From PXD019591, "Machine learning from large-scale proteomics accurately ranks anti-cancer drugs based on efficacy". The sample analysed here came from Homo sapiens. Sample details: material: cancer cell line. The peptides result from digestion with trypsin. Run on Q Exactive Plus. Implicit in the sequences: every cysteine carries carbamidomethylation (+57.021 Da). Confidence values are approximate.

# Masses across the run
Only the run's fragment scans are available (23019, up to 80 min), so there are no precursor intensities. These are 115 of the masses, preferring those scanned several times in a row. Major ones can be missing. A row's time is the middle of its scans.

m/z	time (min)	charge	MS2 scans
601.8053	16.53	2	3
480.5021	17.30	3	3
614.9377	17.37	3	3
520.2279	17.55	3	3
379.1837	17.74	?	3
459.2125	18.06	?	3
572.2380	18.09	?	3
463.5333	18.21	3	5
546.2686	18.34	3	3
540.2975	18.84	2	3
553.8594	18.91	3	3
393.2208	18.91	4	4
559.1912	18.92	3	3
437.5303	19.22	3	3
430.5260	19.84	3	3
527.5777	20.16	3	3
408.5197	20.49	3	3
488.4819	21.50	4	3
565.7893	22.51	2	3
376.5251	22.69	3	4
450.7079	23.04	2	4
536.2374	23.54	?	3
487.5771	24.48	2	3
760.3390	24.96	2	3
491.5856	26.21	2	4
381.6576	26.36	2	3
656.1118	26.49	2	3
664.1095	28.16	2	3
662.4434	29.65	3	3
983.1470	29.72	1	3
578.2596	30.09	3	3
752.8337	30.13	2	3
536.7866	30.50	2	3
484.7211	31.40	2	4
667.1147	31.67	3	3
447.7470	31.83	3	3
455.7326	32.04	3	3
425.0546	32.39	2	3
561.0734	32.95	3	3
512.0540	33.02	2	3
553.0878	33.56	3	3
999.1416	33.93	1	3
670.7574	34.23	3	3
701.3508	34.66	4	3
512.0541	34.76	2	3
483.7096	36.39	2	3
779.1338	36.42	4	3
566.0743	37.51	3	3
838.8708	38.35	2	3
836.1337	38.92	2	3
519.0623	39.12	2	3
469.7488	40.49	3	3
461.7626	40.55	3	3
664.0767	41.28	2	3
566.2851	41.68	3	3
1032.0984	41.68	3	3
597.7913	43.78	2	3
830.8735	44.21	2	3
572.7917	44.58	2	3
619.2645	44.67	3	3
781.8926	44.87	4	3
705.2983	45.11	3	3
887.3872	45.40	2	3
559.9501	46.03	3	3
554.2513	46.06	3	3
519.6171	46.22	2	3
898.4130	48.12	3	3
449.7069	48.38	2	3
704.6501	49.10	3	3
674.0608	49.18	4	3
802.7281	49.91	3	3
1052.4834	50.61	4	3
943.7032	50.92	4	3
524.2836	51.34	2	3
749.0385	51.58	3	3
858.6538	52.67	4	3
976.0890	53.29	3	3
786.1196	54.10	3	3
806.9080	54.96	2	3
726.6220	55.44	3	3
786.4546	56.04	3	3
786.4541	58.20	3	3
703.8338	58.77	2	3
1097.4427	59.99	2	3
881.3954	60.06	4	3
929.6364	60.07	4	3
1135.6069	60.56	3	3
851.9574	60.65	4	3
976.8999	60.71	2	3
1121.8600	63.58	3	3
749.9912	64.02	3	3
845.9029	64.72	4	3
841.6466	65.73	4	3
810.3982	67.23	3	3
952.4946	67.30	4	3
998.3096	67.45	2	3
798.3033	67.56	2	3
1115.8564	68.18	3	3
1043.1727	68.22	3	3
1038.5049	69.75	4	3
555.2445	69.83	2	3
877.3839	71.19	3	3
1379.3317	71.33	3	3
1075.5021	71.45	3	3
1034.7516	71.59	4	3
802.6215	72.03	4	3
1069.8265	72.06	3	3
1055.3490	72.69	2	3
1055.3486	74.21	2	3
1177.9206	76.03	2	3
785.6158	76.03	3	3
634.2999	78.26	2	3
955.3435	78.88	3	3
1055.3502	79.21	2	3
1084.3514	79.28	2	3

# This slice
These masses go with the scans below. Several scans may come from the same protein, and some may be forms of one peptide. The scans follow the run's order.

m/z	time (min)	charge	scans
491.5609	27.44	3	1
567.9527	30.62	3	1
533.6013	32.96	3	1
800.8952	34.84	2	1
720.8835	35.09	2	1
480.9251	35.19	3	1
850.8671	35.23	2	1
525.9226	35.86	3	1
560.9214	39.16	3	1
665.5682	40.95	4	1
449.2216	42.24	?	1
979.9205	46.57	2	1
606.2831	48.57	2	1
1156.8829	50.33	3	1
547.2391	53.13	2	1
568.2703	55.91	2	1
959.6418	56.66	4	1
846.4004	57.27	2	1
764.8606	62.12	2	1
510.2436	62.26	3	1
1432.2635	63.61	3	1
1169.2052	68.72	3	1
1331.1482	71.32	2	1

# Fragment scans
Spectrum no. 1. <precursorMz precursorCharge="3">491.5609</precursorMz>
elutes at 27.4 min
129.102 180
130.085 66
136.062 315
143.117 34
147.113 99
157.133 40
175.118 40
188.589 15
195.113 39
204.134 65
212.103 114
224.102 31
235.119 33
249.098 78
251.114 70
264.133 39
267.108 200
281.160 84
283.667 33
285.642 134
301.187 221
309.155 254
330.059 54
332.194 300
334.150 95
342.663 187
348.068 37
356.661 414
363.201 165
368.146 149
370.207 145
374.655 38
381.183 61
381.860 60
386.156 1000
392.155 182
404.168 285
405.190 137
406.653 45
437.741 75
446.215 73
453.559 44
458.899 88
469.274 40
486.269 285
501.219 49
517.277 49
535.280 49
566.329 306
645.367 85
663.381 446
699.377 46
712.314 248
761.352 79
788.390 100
What each peak is: 386.156 = b3-H2O; 663.381 = y7-H3PO4; 356.661 = b6²⁺; 566.329 = y6-H3PO4; 332.194 = y7-H3PO4²⁺; 404.168 = b3; 486.269 = y10-H3PO4²⁺; 309.155 = internal PPN; 712.314 = b6; 301.187 = y3; 267.108 = b2; 129.102 = y1-H2O; 370.207 = y4-H3PO4; 405.190 = b7²⁺; 212.103 = internal PN; 147.113 = y1; 458.899 = p-H3PO4³⁺; 761.352 = y7; 249.098 = b2-H2O; 437.741 = y9-H3PO4²⁺; 446.215 = internal HPPN; 251.114 = b4²⁺; 130.085 = y1-NH3; 204.134 = y2; 381.183 = y7²⁺; 501.219 = b4; 469.274 = y5-H3PO4; 195.113 = internal PP; 283.667 = y6-H3PO4²⁺; 235.119 = internal HP
Potential peptides: {"HEHPPNPPVS[+79.9663]PGK": 0.99}
Source protein: Activating transcription factor 7-interacting protein 1 (ATF7IP, Q6VMQ6)

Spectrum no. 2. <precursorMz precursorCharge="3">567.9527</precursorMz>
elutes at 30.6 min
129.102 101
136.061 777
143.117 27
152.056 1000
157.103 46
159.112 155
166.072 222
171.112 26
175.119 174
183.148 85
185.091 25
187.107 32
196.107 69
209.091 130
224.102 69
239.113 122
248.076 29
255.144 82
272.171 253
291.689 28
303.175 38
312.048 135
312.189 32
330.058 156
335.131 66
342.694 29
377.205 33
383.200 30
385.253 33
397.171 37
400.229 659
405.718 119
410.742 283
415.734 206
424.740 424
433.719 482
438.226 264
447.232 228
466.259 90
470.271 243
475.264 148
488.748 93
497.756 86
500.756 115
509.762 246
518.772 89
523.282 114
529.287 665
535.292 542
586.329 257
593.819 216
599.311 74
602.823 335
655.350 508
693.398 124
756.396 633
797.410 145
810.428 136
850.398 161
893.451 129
What each peak is: 400.229 = b3; 756.396 = y7-H3PO4; 535.292 = p-H3PO4³⁺; 655.350 = y6-H3PO4; 424.740 = b7²⁺; 602.823 = y11-H3PO4²⁺; 586.329 = y5; 272.171 = y2; 447.232 = y8-H3PO4²⁺; 415.734 = b7-H2O²⁺; 175.119 = y1; 475.264 = b8²⁺; 893.451 = y8-H3PO4; 693.398 = b6-H2O; 239.113 = internal TH; 466.259 = b8-H2O²⁺; 497.756 = y9-H3PO4²⁺; 255.144 = y2-NH3; 385.253 = y3; 312.189 = internal PLT; 383.200 = b3-NH3
Potential peptides: {"RKDPLTHTS[+79.9663]NSLPR": 0.90}
Source protein: Spastin (SPAST, Q9UBP0)

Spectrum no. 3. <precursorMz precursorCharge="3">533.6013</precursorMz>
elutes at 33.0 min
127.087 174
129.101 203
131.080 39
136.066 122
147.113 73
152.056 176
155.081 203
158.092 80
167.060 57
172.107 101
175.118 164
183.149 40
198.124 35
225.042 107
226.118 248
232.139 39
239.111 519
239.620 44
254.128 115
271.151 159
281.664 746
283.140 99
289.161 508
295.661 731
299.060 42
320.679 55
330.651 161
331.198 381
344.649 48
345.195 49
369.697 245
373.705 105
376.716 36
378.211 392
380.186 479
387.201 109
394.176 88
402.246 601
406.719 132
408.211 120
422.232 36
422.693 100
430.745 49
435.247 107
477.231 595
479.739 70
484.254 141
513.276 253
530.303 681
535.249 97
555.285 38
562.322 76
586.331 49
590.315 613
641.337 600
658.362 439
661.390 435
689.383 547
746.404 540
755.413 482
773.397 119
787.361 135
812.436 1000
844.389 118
What each peak is: 812.436 = y8; 295.661 = b5-H3PO4²⁺; 530.303 = y5; 590.315 = b5-H3PO4; 402.246 = y4; 641.337 = y6-NH3; 477.231 = b4-H3PO4; 689.383 = b6-H3PO4; 746.404 = b7-H3PO4; 289.161 = y3; 755.413 = y7; 658.362 = y6; 378.211 = y7²⁺; 513.276 = y5-NH3; 226.118 = internal PQ; 369.697 = y7-NH3²⁺; 155.081 = internal GP; 127.087 = internal GP-CO; 175.118 = y1; 271.151 = b2; 787.361 = b6; 406.719 = y8²⁺; 408.211 = b3; 844.389 = b7; 254.128 = b2-NH3; 373.705 = b7-H3PO4²⁺; 422.693 = b7²⁺; 283.140 = internal GPQ; 535.249 = b9²⁺; 158.092 = y1-NH3; 345.195 = b6-H3PO4²⁺; 344.649 = b5²⁺; 232.139 = y2; 422.232 = b8-H3PO4²⁺; 198.124 = internal PQ-CO
Potential peptides: {"NRHS[+79.9663]LVGPQQLGGR": 0.99}
Source protein: SH3KBP1-binding protein 1 (SHKBP1, Q8TBC3)

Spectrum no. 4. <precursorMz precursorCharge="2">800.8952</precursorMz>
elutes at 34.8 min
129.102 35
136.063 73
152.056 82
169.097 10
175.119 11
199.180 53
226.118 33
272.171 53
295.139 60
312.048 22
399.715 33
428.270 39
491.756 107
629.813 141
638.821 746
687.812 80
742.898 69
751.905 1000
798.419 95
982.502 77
What each peak is: 751.905 = p-H3PO4²⁺; 638.821 = y13-H3PO4²⁺; 491.756 = y9²⁺; 798.419 = y7; 687.812 = y13²⁺; 982.502 = y9; 199.180 = a2; 272.171 = y2; 428.270 = y3; 226.118 = internal PAG; 399.715 = y7²⁺; 175.119 = y1; 169.097 = internal PA
Potential peptides: {"LLPAGS[+79.9663]PSPGSERPR": 0.90}
Source protein: Homeobox protein HMX2 (HMX2, A2RU54)

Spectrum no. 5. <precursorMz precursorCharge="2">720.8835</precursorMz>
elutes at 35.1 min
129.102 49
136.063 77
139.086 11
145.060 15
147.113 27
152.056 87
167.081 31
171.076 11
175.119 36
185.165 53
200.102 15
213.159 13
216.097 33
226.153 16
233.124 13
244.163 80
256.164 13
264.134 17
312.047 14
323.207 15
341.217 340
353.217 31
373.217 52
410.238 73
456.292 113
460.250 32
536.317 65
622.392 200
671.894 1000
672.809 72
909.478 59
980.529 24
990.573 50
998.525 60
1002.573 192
What each peak is: 671.894 = p-H3PO4²⁺; 341.217 = y3; 1002.573 = b10-H3PO4; 456.292 = b4; 244.163 = y2; 410.238 = y4-H3PO4; 536.317 = b5-NH3; 185.165 = a2; 129.102 = y1-H2O; 147.113 = y1; 226.153 = y2-H2O; 323.207 = y3-H2O; 213.159 = b2
Potential peptides: {"VISRPPPSVS[+79.9663]PPK": 0.95}
Source protein: Lysine-specific demethylase 2B (KDM2B, Q8NHM5)

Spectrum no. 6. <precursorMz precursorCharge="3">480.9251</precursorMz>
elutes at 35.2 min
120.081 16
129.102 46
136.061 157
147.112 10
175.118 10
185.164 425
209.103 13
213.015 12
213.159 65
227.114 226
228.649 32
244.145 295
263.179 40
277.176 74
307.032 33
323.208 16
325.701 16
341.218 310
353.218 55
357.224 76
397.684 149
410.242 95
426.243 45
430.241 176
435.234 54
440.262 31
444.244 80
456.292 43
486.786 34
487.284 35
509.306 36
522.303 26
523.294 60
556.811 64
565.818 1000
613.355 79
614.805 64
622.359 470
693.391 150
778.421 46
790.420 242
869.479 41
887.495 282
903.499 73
The same neutral mass as scan 5, at another charge and at about the same time. The peaks in common include scan 5's b2, b4, y1 and y3.
What each peak is: 565.818 = y11-H3PO4²⁺; 622.359 = y12-H3PO4²⁺; 185.164 = a2; 341.218 = y3; 887.495 = y9-H3PO4; 693.391 = y7-H3PO4; 410.242 = y4-H3PO4; 357.224 = internal ISR; 277.176 = b5²⁺; 213.159 = b2; 614.805 = y11²⁺; 129.102 = y1-H2O; 456.292 = b4; 509.306 = y5-H3PO4; 228.649 = b4²⁺; 522.303 = y10-H3PO4²⁺; 323.208 = y3-H2O; 325.701 = b6²⁺; 147.112 = y1
Potential peptides: {"VISRPPPSVS[+79.9663]PPK": 0.95}
Source protein: Lysine-specific demethylase 2B (KDM2B, Q8NHM5)

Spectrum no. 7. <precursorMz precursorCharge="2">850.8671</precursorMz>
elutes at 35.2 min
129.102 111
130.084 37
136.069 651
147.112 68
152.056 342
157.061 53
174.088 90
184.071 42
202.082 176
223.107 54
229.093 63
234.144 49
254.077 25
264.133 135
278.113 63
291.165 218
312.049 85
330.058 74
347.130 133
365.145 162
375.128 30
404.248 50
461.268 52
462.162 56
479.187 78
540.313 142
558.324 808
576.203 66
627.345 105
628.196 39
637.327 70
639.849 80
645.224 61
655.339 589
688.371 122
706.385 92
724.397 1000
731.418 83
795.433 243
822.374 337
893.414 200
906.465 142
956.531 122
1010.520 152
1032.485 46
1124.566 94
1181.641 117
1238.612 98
What each peak is: 724.397 = y8-H3PO4; 558.324 = y6; 822.374 = y8; 795.433 = y9-H3PO4; 291.165 = y3; 893.414 = y9; 202.082 = b2; 365.145 = b3; 1010.520 = y11-H3PO4; 540.313 = y6-H2O; 347.130 = b3-H2O; 129.102 = y1-H2O; 627.345 = y7-H3PO4; 1238.612 = y13-H3PO4; 1124.566 = y12-H3PO4; 174.088 = a2; 479.187 = b4; 147.112 = y1; 576.203 = b5-NH3; 278.113 = internal YN; 229.093 = internal NN; 462.162 = b4-NH3; 461.268 = y5; 404.248 = y4; 234.144 = y2; 184.071 = b2-H2O; 130.084 = y1-NH3
Potential peptides: {"NSYNNSQAPS[+79.9663]PGLGSK": 0.99}
Source protein: AF4/FMR2 family member 4 (AFF4, Q9UHB7)

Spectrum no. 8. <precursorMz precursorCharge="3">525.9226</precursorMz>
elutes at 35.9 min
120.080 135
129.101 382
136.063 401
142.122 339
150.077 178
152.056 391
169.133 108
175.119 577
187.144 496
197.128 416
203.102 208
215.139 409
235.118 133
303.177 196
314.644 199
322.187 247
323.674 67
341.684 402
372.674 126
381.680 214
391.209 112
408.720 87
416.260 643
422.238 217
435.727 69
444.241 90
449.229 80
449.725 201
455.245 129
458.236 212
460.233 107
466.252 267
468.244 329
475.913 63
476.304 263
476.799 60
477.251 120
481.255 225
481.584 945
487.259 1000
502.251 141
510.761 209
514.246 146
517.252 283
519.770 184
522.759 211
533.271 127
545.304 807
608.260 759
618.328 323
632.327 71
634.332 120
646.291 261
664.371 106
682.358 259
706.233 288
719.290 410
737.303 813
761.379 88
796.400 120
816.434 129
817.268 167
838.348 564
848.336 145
What each peak is: 545.304 = y4; 416.260 = y3; 175.119 = y1; 215.139 = a2; 341.684 = y5²⁺; 618.328 = y10-H3PO4²⁺; 682.358 = y5; 510.761 = y8-H2O²⁺; 303.177 = y2; 519.770 = y8²⁺; 455.245 = y7²⁺; 796.400 = y6
Potential peptides: {"ELS[+79.9663]KELNHEIQR": 0.99}
Source protein: Lysine-specific demethylase 2B (KDM2B, Q8NHM5)

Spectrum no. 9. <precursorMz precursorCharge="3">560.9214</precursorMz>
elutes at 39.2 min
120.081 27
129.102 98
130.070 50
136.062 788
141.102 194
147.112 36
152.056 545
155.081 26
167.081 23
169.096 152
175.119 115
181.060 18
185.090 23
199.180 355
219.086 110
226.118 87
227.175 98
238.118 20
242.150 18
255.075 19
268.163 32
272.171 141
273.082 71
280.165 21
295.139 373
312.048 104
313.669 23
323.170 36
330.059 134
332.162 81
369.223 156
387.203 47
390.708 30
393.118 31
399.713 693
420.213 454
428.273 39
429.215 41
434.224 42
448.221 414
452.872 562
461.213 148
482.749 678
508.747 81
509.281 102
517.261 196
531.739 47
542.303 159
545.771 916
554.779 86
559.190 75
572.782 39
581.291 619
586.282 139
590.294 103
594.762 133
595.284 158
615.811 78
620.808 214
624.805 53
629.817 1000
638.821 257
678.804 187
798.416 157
Against scan 4, this peptide measures about 79.97 Da heavier. The peaks in common include that scan's y1, y2, y3, y7 and y7²⁺. Shifted by that mass, divided by the ion's charge: scan 4's y9²⁺ to 531.739.
What each peak is: 399.713 = y7²⁺; 482.749 = y9-H3PO4²⁺; 199.180 = a2; 678.804 = y13-H3PO4²⁺; 798.416 = y7; 272.171 = y2; 594.762 = y11-H3PO4²⁺; 175.119 = y1; 227.175 = b2; 226.118 = internal PAG; 531.739 = y9²⁺; 434.224 = y8-H3PO4²⁺; 428.273 = y3; 393.118 = internal PAGS[+79.9663]; 390.708 = y7-H2O²⁺; 313.669 = y5-H2O²⁺
Potential peptides: {"LLPAGS[+79.9663]PS[+79.9663]PGSERPR": 0.99}
Source protein: Homeobox protein HMX2 (HMX2, A2RU54)

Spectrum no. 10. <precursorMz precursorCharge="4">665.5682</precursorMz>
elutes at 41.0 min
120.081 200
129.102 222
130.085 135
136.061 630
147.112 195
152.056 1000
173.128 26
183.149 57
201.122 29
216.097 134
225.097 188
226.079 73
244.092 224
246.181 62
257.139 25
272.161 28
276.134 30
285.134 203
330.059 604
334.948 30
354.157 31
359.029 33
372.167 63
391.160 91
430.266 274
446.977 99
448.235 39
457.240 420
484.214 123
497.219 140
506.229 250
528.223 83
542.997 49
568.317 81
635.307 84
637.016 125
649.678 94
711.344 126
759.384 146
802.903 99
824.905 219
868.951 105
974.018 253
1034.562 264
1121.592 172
What each peak is: 457.240 = y8-H3PO4²⁺; 430.266 = y4; 974.018 = y18-H3PO4²⁺; 506.229 = y8²⁺; 244.092 = b2; 129.102 = y1-H2O; 824.905 = b15²⁺; 120.081 = immonium F; 147.112 = y1; 497.219 = y8-H2O²⁺; 130.085 = y1-NH3; 216.097 = a2; 711.344 = y19³⁺; 868.951 = y16-H3PO4²⁺; 391.160 = b3; 528.223 = b4; 226.079 = b2-H2O; 372.167 = internal FHS; 246.181 = y2; 354.157 = internal FHS-H2O; 272.161 = internal GLT
Potential peptides: {"NEFHSPIGLTRPSPDERES[+79.9663]PSVK": 0.90}
Source protein: Myocyte-specific enhancer factor 2C (MEF2C, Q06413)

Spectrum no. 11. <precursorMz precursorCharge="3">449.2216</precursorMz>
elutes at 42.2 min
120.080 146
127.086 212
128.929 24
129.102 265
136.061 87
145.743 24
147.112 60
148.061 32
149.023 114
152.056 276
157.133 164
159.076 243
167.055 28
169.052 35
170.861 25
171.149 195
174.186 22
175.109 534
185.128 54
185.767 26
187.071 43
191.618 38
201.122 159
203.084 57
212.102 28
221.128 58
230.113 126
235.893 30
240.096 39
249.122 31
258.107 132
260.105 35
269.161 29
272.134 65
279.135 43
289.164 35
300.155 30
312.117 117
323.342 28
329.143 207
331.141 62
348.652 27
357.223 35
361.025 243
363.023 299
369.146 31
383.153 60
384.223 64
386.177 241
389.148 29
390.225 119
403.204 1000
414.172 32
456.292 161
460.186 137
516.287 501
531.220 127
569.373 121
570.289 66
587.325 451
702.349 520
What each peak is: 403.204 = y3; 702.349 = y6; 516.287 = y4; 587.325 = y5; 386.177 = y3-NH3; 329.143 = internal QEA; 460.186 = b4; 531.220 = b5; 272.134 = y2-NH3; 331.141 = b3; 203.084 = b2; 289.164 = y2; 300.155 = internal AID; 389.148 = internal MQE
Potential peptides: {"AMQEAIDAINNR": 0.99}
Source protein: Kinesin-like protein KIF21B (KIF21B, O75037)

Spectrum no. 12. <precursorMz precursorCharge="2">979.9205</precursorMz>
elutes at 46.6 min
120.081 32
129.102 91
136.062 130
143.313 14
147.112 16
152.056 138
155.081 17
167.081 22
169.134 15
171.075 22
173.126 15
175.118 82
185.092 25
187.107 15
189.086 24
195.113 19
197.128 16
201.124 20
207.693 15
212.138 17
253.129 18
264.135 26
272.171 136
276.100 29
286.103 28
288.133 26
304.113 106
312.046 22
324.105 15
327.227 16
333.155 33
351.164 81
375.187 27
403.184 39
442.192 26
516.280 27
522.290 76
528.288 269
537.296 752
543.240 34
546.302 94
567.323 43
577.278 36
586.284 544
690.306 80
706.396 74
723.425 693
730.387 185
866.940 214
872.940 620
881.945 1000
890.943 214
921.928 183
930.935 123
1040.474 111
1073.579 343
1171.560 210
What each peak is: 537.296 = y10-H3PO4²⁺; 723.425 = y6; 586.284 = y10²⁺; 1073.579 = y10-H3PO4; 1171.560 = y10; 272.171 = y2; 930.935 = p-H3PO4²⁺; 304.113 = b3; 175.118 = y1; 690.306 = b7-H3PO4; 706.396 = y6-NH3; 403.184 = b4; 577.278 = y10-H2O²⁺; 120.081 = immonium F; 286.103 = b3-H2O; 375.187 = a4; 442.192 = b5-H2O; 185.092 = internal PS; 189.086 = b2; 167.081 = internal PS-H2O; 171.075 = b2-H2O; 195.113 = internal PP
Potential peptides: {"STDVGFT[+79.9663]PPSS[+79.9663]PPTRPR": 0.80, "STDVGFT[+79.9663]PPS[+79.9663]SPPTRPR": 0.05}
These differ only in where the modification sits.
Source protein: Kinesin-like protein KIF21B (KIF21B, O75037)

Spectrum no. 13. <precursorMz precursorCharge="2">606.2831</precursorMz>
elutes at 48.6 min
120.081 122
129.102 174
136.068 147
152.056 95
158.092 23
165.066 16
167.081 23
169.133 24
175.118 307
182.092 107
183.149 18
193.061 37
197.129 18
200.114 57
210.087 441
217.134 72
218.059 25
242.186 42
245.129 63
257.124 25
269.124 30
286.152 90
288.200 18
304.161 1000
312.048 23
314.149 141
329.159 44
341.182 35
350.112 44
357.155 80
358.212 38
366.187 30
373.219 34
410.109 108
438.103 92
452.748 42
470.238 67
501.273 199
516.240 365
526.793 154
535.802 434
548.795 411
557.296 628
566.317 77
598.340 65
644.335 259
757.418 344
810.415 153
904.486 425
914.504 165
What each peak is: -
Potential peptides: no reliable match

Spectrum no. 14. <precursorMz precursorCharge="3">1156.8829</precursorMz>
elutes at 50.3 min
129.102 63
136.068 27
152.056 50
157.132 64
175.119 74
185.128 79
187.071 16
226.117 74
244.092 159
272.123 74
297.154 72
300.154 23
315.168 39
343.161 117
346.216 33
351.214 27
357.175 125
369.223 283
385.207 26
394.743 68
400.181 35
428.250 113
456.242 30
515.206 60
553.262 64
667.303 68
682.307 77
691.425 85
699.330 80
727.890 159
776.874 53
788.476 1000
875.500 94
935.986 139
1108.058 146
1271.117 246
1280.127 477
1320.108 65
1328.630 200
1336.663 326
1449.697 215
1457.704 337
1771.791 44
What each peak is: 788.476 = y7; 1280.127 = y23-H3PO4²⁺; 1336.663 = y24-H3PO4²⁺; 369.223 = y3; 244.092 = internal NE; 727.890 = y13-H3PO4²⁺; 1108.058 = y20-H3PO4²⁺; 935.986 = y17-H3PO4²⁺; 357.175 = b4; 343.161 = internal VNE; 428.250 = a5; 691.425 = y6; 699.330 = b7; 185.128 = b2; 682.307 = b7-NH3; 175.119 = y1; 272.123 = internal DGV; 394.743 = y7²⁺; 1320.108 = y23-H2O²⁺; 553.262 = b6-NH3; 157.132 = a2; 776.874 = y13²⁺; 400.181 = internal GVNE; 346.216 = y6²⁺; 456.242 = b5; 351.214 = y3-H2O; 300.154 = b3; 187.071 = internal AD
Potential peptides: {"IADGVNEINTENMVSSIEPEKQDS[+79.9663]PPPKPPR": 0.90}
Source protein: Tyrosine-protein phosphatase non-receptor type 12 (PTPN12, Q05209)

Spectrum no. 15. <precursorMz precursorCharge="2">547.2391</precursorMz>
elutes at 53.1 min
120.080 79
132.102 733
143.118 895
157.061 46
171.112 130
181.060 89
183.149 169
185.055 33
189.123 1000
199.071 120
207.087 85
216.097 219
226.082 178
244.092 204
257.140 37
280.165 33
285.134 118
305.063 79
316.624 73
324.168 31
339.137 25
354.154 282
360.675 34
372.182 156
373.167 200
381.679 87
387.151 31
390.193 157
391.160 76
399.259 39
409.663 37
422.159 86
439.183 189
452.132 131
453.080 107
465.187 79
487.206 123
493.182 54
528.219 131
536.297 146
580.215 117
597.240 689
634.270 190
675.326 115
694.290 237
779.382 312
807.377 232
Compared with scan 10, this peptide measures about 1565.78 Da lighter. The peaks in common include scan 10's b2, b3 and b4.
What each peak is: 189.123 = y2; 132.102 = y1; 597.240 = b5-H3PO4; 694.290 = b6-H3PO4; 807.377 = b7-H3PO4; 216.097 = a2; 244.092 = b2; 226.082 = b2-H2O; 528.219 = b4; 452.132 = internal FHS[+79.9663]; 171.112 = y2-H2O; 285.134 = internal FH; 120.080 = immonium F; 305.063 = internal HS[+79.9663]; 391.160 = b3; 399.259 = y4; 257.140 = internal FH-CO
Potential peptides: {"NEFHS[+79.9663]PIGL": 0.99}
Source protein: Myocyte-specific enhancer factor 2C (MEF2C, Q06413)

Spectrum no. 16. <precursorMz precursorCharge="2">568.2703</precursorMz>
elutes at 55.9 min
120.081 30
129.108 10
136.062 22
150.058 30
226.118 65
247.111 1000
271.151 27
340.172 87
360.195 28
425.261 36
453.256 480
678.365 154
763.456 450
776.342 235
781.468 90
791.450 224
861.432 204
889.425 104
What each peak is: 247.111 = y2; 453.256 = b4-H3PO4; 776.342 = b6; 791.450 = b7-H3PO4; 861.432 = a7; 678.365 = b6-H3PO4; 889.425 = b7; 340.172 = b3-H3PO4; 226.118 = internal PQ; 150.058 = y1; 360.195 = y3; 271.151 = b2
Potential peptides: {"RNS[+79.9663]LPQIPM": 0.99}
Source protein: Protein-tyrosine kinase 2-beta (PTK2B, Q14289)

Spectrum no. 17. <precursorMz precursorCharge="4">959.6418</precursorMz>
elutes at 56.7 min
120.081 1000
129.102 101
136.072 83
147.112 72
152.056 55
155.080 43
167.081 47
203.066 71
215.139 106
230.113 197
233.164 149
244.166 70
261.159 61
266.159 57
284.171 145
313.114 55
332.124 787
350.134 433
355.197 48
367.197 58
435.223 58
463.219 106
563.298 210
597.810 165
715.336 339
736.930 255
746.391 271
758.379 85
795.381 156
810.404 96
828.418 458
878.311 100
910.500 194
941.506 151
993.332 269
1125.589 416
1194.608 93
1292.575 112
What each peak is: 120.081 = immonium F; 332.124 = b3-H2O; 828.418 = y7; 350.134 = b3; 1125.589 = y10; 715.336 = y6; 746.391 = y14-H3PO4²⁺; 563.298 = y10²⁺; 597.810 = y11-H3PO4²⁺; 795.381 = y14²⁺; 941.506 = y8; 233.164 = internal FI-CO; 284.171 = y2; 1292.575 = y11; 463.219 = b4; 129.102 = y1-H2O; 810.404 = y7-H2O; 1194.608 = y11-H3PO4; 147.112 = y1; 203.066 = b2; 261.159 = internal FI; 435.223 = a4; 266.159 = y2-H2O
Potential peptides: {"DSFIENS[+79.9663]SSNCTSGSSKPNS[+79.9663]PSIS[+79.9663]PSILSNTEHK": 0.15, "DSFIENSS[+79.9663]SNCTSGSSKPNS[+79.9663]PSIS[+79.9663]PSILSNTEHK": 0.15, "DSFIENS[+79.9663]SSNCTSGSS[+79.9663]KPNSPSIS[+79.9663]PSILSNTEHK": 0.05, "DSFIENSS[+79.9663]SNCTSGSS[+79.9663]KPNSPSIS[+79.9663]PSILSNTEHK": 0.05, "another sequence or form": 0.60}
These differ only in where the modification sits.
Source protein: Ataxin-2 (ATXN2, Q99700), if the peptide is right

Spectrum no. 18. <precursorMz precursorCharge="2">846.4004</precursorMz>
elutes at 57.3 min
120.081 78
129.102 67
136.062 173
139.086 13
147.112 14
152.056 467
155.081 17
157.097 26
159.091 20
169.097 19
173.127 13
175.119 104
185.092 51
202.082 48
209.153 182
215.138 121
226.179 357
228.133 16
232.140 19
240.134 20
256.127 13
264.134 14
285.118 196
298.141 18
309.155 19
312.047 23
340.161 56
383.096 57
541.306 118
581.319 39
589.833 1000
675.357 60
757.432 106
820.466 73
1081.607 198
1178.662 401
What each peak is: 589.833 = y12²⁺; 1178.662 = y12; 1081.607 = y11; 285.118 = b3-H3PO4; 541.306 = y11²⁺; 757.432 = y8; 175.119 = y1; 383.096 = b3; 202.082 = b2; 581.319 = y12-NH3²⁺; 309.155 = internal PPN; 232.140 = y2; 228.133 = internal NL
Potential peptides: {"SNT[+79.9663]MPPNLGNAGLLGR": 0.80, "S[+79.9663]NTMPPNLGNAGLLGR": 0.10}
These differ only in where the modification sits.
Source protein: SH3KBP1-binding protein 1 (SHKBP1, Q8TBC3)

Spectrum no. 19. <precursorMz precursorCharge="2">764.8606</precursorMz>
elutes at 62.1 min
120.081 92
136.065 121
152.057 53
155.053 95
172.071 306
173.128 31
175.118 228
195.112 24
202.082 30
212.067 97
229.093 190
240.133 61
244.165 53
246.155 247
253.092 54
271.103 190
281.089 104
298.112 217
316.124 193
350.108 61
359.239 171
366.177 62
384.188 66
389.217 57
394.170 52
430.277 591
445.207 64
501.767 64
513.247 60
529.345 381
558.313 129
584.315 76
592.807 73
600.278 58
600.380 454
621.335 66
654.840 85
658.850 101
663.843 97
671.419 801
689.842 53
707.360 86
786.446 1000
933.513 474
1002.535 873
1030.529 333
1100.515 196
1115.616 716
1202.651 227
What each peak is: 786.446 = y8; 1002.535 = y10-H3PO4; 671.419 = y7; 1115.616 = y11-H3PO4; 430.277 = y4; 933.513 = y9; 600.380 = y6; 529.345 = y5; 172.071 = b2; 246.155 = y2; 175.118 = y1; 1202.651 = y12-H3PO4; 298.112 = b4-H2O; 1100.515 = y10; 316.124 = b4; 229.093 = b3; 359.239 = y3; 558.313 = y11-H3PO4²⁺; 281.089 = internal LS[+79.9663]; 658.850 = y14-H3PO4²⁺; 212.067 = b3-NH3; 120.081 = immonium F; 501.767 = y10-H3PO4²⁺; 253.092 = internal LS[+79.9663]-CO; 202.082 = internal GGS
Potential peptides: {"NGGSLS[+79.9663]FDAAVALAR": 0.99}
Source protein: Rho GTPase-activating protein 30 (ARHGAP30, Q7Z6I6)

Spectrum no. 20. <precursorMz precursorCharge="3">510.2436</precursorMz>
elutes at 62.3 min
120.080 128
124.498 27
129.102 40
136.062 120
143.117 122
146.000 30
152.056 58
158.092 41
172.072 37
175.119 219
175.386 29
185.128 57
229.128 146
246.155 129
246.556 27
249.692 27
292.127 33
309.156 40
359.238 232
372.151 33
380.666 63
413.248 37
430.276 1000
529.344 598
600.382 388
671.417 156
The same neutral mass as scan 19, in a different charge state and at about the same time. Recurring here: scan 19's b2, y1, y2, y3, y4, y5, y6 and y7.
What each peak is: 430.276 = y4; 529.344 = y5; 600.382 = y6; 359.238 = y3; 175.119 = y1; 671.417 = y7; 229.128 = y2-NH3; 246.155 = y2; 120.080 = immonium F; 185.128 = internal AL; 158.092 = y1-NH3; 413.248 = y4-NH3; 172.072 = b2
Potential peptides: {"NGGSLS[+79.9663]FDAAVALAR": 0.60, "NGGS[+79.9663]LSFDAAVALAR": 0.40}
These differ only in where the modification sits.
Source protein: Rho GTPase-activating protein 30 (ARHGAP30, Q7Z6I6)

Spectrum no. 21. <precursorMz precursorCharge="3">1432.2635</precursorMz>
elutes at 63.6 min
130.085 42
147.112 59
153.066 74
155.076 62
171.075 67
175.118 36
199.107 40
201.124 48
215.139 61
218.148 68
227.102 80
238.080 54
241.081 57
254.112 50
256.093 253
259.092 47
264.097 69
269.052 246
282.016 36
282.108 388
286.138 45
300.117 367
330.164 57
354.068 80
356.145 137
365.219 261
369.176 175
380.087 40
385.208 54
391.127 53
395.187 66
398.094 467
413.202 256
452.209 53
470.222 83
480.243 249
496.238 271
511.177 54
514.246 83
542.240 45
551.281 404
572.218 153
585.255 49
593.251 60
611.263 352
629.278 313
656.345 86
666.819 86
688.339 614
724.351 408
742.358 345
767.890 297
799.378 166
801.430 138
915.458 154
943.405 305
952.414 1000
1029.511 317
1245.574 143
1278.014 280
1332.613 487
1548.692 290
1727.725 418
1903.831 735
What each peak is: 952.414 = y17²⁺; 1903.831 = y17; 688.339 = y6; 1332.613 = y12; 398.094 = b3; 551.281 = y5; 300.117 = b3-H3PO4; 742.358 = b7-H3PO4; 1029.511 = y9; 629.278 = b6-H3PO4; 943.405 = y17-H2O²⁺; 1548.692 = y14; 1278.014 = y22²⁺; 365.219 = y3; 413.202 = b4-H3PO4; 480.243 = y4; 269.052 = b2; 799.378 = b8-H3PO4; 915.458 = y8; 572.218 = internal PEETD; 1245.574 = y11; 801.430 = y7; 356.145 = internal PEE; 666.819 = y12²⁺; 514.246 = b5-H3PO4; 227.102 = internal PE; 218.148 = y2; 171.075 = b2-H3PO4; 215.139 = internal LT; 147.112 = y1; 330.164 = internal LTD; 241.081 = internal EE-H2O; 511.177 = b4; 391.127 = internal TCE; 201.124 = y2-NH3; 259.092 = internal EE; 286.138 = internal DLG; 130.085 = y1-NH3; 380.087 = b3-H2O; 199.107 = internal TP
Potential peptides: {"ST[+79.9663]ELTDLGLDSLDNSVTCECTPEETDSSENNLHADFAK": 0.50, "S[+79.9663]TELTDLGLDSLDNSVTCECTPEETDSSENNLHADFAK": 0.50}
These differ only in where the modification sits.
Source protein: Dedicator of cytokinesis protein 10 (DOCK10, Q96BY6)

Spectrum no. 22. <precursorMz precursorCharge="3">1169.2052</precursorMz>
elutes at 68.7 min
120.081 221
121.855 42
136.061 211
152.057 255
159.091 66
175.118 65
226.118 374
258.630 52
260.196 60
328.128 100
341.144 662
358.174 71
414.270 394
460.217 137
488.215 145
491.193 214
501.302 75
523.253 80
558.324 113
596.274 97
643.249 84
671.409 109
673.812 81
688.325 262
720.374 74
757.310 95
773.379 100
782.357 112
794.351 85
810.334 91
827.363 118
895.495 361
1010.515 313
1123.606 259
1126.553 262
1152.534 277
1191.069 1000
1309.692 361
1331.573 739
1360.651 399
What each peak is: 1191.069 = y23-H3PO4²⁺; 341.144 = internal PQD; 1360.651 = y26-H3PO4²⁺; 414.270 = y4; 226.118 = internal PQ; 895.495 = y9; 1309.692 = y12; 1010.515 = y10; 688.325 = b6; 1123.606 = y11; 120.081 = immonium F; 488.215 = internal PQDF; 558.324 = y6; 671.409 = y7; 523.253 = b5-H2O; 501.302 = y5; 159.091 = immonium W; 260.196 = y2
Potential peptides: {"ISPQDFPQNPGFGDVSDS[+79.9663]EVWLDSHLGSPGLK": 0.45, "ISPQDFPQNPGFGDVS[+79.9663]DSEVWLDSHLGSPGLK": 0.45}
These differ only in where the modification sits.
Source protein: Zinc finger protein 7 (ZNF7, P17097)

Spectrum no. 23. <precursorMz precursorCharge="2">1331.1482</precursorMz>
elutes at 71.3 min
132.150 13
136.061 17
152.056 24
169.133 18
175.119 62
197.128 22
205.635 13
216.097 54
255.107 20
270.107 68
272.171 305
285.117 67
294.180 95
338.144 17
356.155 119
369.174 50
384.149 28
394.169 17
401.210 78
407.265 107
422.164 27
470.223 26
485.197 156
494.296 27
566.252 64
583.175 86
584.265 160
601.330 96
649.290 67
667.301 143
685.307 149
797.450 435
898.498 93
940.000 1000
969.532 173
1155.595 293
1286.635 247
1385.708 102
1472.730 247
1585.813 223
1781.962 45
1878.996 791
What each peak is: 940.000 = y18²⁺; 1878.996 = y18; 797.450 = y7; 272.171 = y2; 1155.595 = y11; 1286.635 = y12; 1472.730 = y14; 1585.813 = y15; 969.532 = y9; 584.265 = b6-H3PO4; 485.197 = b5-H3PO4; 685.307 = b7-H3PO4; 356.155 = b4-H3PO4; 407.265 = internal PPVL; 1385.708 = y13; 601.330 = y5; 294.180 = internal PPV; 898.498 = y8; 583.175 = b5; 401.210 = y3; 285.117 = b3-H3PO4; 175.119 = y1; 216.097 = b2; 494.296 = internal PPVLS; 197.128 = internal PV; 169.133 = internal PV-CO
Potential peptides: {"TNS[+79.9663]AEVTPPVLSVMGEATPVSIEPR": 0.95}
Source protein: Mitotic deacetylase-associated SANT domain protein (MIDEAS, Q6PJG2)

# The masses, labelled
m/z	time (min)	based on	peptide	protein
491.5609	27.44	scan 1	HEHPPNPPVS[+79.9663]PGK	ATF7IP
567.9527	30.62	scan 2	RKDPLTHTS[+79.9663]NSLPR	SPAST
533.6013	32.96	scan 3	NRHS[+79.9663]LVGPQQLGGR	SHKBP1
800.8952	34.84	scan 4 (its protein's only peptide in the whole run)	LLPAGS[+79.9663]PSPGSERPR	HMX2 (rests on one peptide)
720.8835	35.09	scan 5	VISRPPPSVS[+79.9663]PPK	KDM2B
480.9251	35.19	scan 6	VISRPPPSVS[+79.9663]PPK	KDM2B
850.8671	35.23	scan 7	NSYNNSQAPS[+79.9663]PGLGSK	AFF4
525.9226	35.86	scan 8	ELS[+79.9663]KELNHEIQR	KDM2B
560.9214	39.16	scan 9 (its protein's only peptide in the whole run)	LLPAGS[+79.9663]PS[+79.9663]PGSERPR	HMX2 (rests on one peptide)
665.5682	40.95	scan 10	NEFHSPIGLTRPSPDERES[+79.9663]PSVK	MEF2C
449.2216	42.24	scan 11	AMQEAIDAINNR	KIF21B
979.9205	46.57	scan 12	STDVGFT[+79.9663]PPSS[+79.9663]PPTRPR (site uncertain)	KIF21B
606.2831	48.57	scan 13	no label	-
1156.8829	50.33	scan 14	IADGVNEINTENMVSSIEPEKQDS[+79.9663]PPPKPPR	PTPN12
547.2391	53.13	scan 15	NEFHS[+79.9663]PIGL	MEF2C
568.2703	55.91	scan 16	RNS[+79.9663]LPQIPM	PTK2B
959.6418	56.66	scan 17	DSFIENS[+79.9663]SSNCTSGSSKPNS[+79.9663]PSIS[+79.9663]PSILSNTEHK (only a guess)	ATXN2, if the peptide is right
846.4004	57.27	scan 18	SNT[+79.9663]MPPNLGNAGLLGR (site uncertain)	SHKBP1
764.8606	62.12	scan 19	NGGSLS[+79.9663]FDAAVALAR	ARHGAP30
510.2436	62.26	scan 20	NGGSLS[+79.9663]FDAAVALAR (site uncertain)	ARHGAP30
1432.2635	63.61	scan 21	ST[+79.9663]ELTDLGLDSLDNSVTCECTPEETDSSENNLHADFAK (site uncertain)	DOCK10
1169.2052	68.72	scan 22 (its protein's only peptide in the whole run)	ISPQDFPQNPGFGDVSDS[+79.9663]EVWLDSHLGSPGLK (site uncertain)	ZNF7 (rests on one peptide)
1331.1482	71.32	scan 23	TNS[+79.9663]AEVTPPVLSVMGEATPVSIEPR	MIDEAS

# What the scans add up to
- Scans 3 and 18: 2 peptides of SH3KBP1-binding protein 1 (SHKBP1, Q8TBC3). These scans cover residues 141-154 and 161-176 of its 707 residues.
- Scans 5, 6 and 8: 2 peptides of Lysine-specific demethylase 2B (KDM2B, Q8NHM5). These scans cover residues 949-960 and 1022-1034 of its 1336 residues.
- Scans 10 and 15: 2 peptides of Myocyte-specific enhancer factor 2C (MEF2C, Q06413). These scans cover residues 441-463 of its 473 residues.
- Scans 11 and 12: 2 peptides of Kinesin-like protein KIF21B (KIF21B, O75037). These scans cover residues 440-451 and 1231-1247 of its 1637 residues.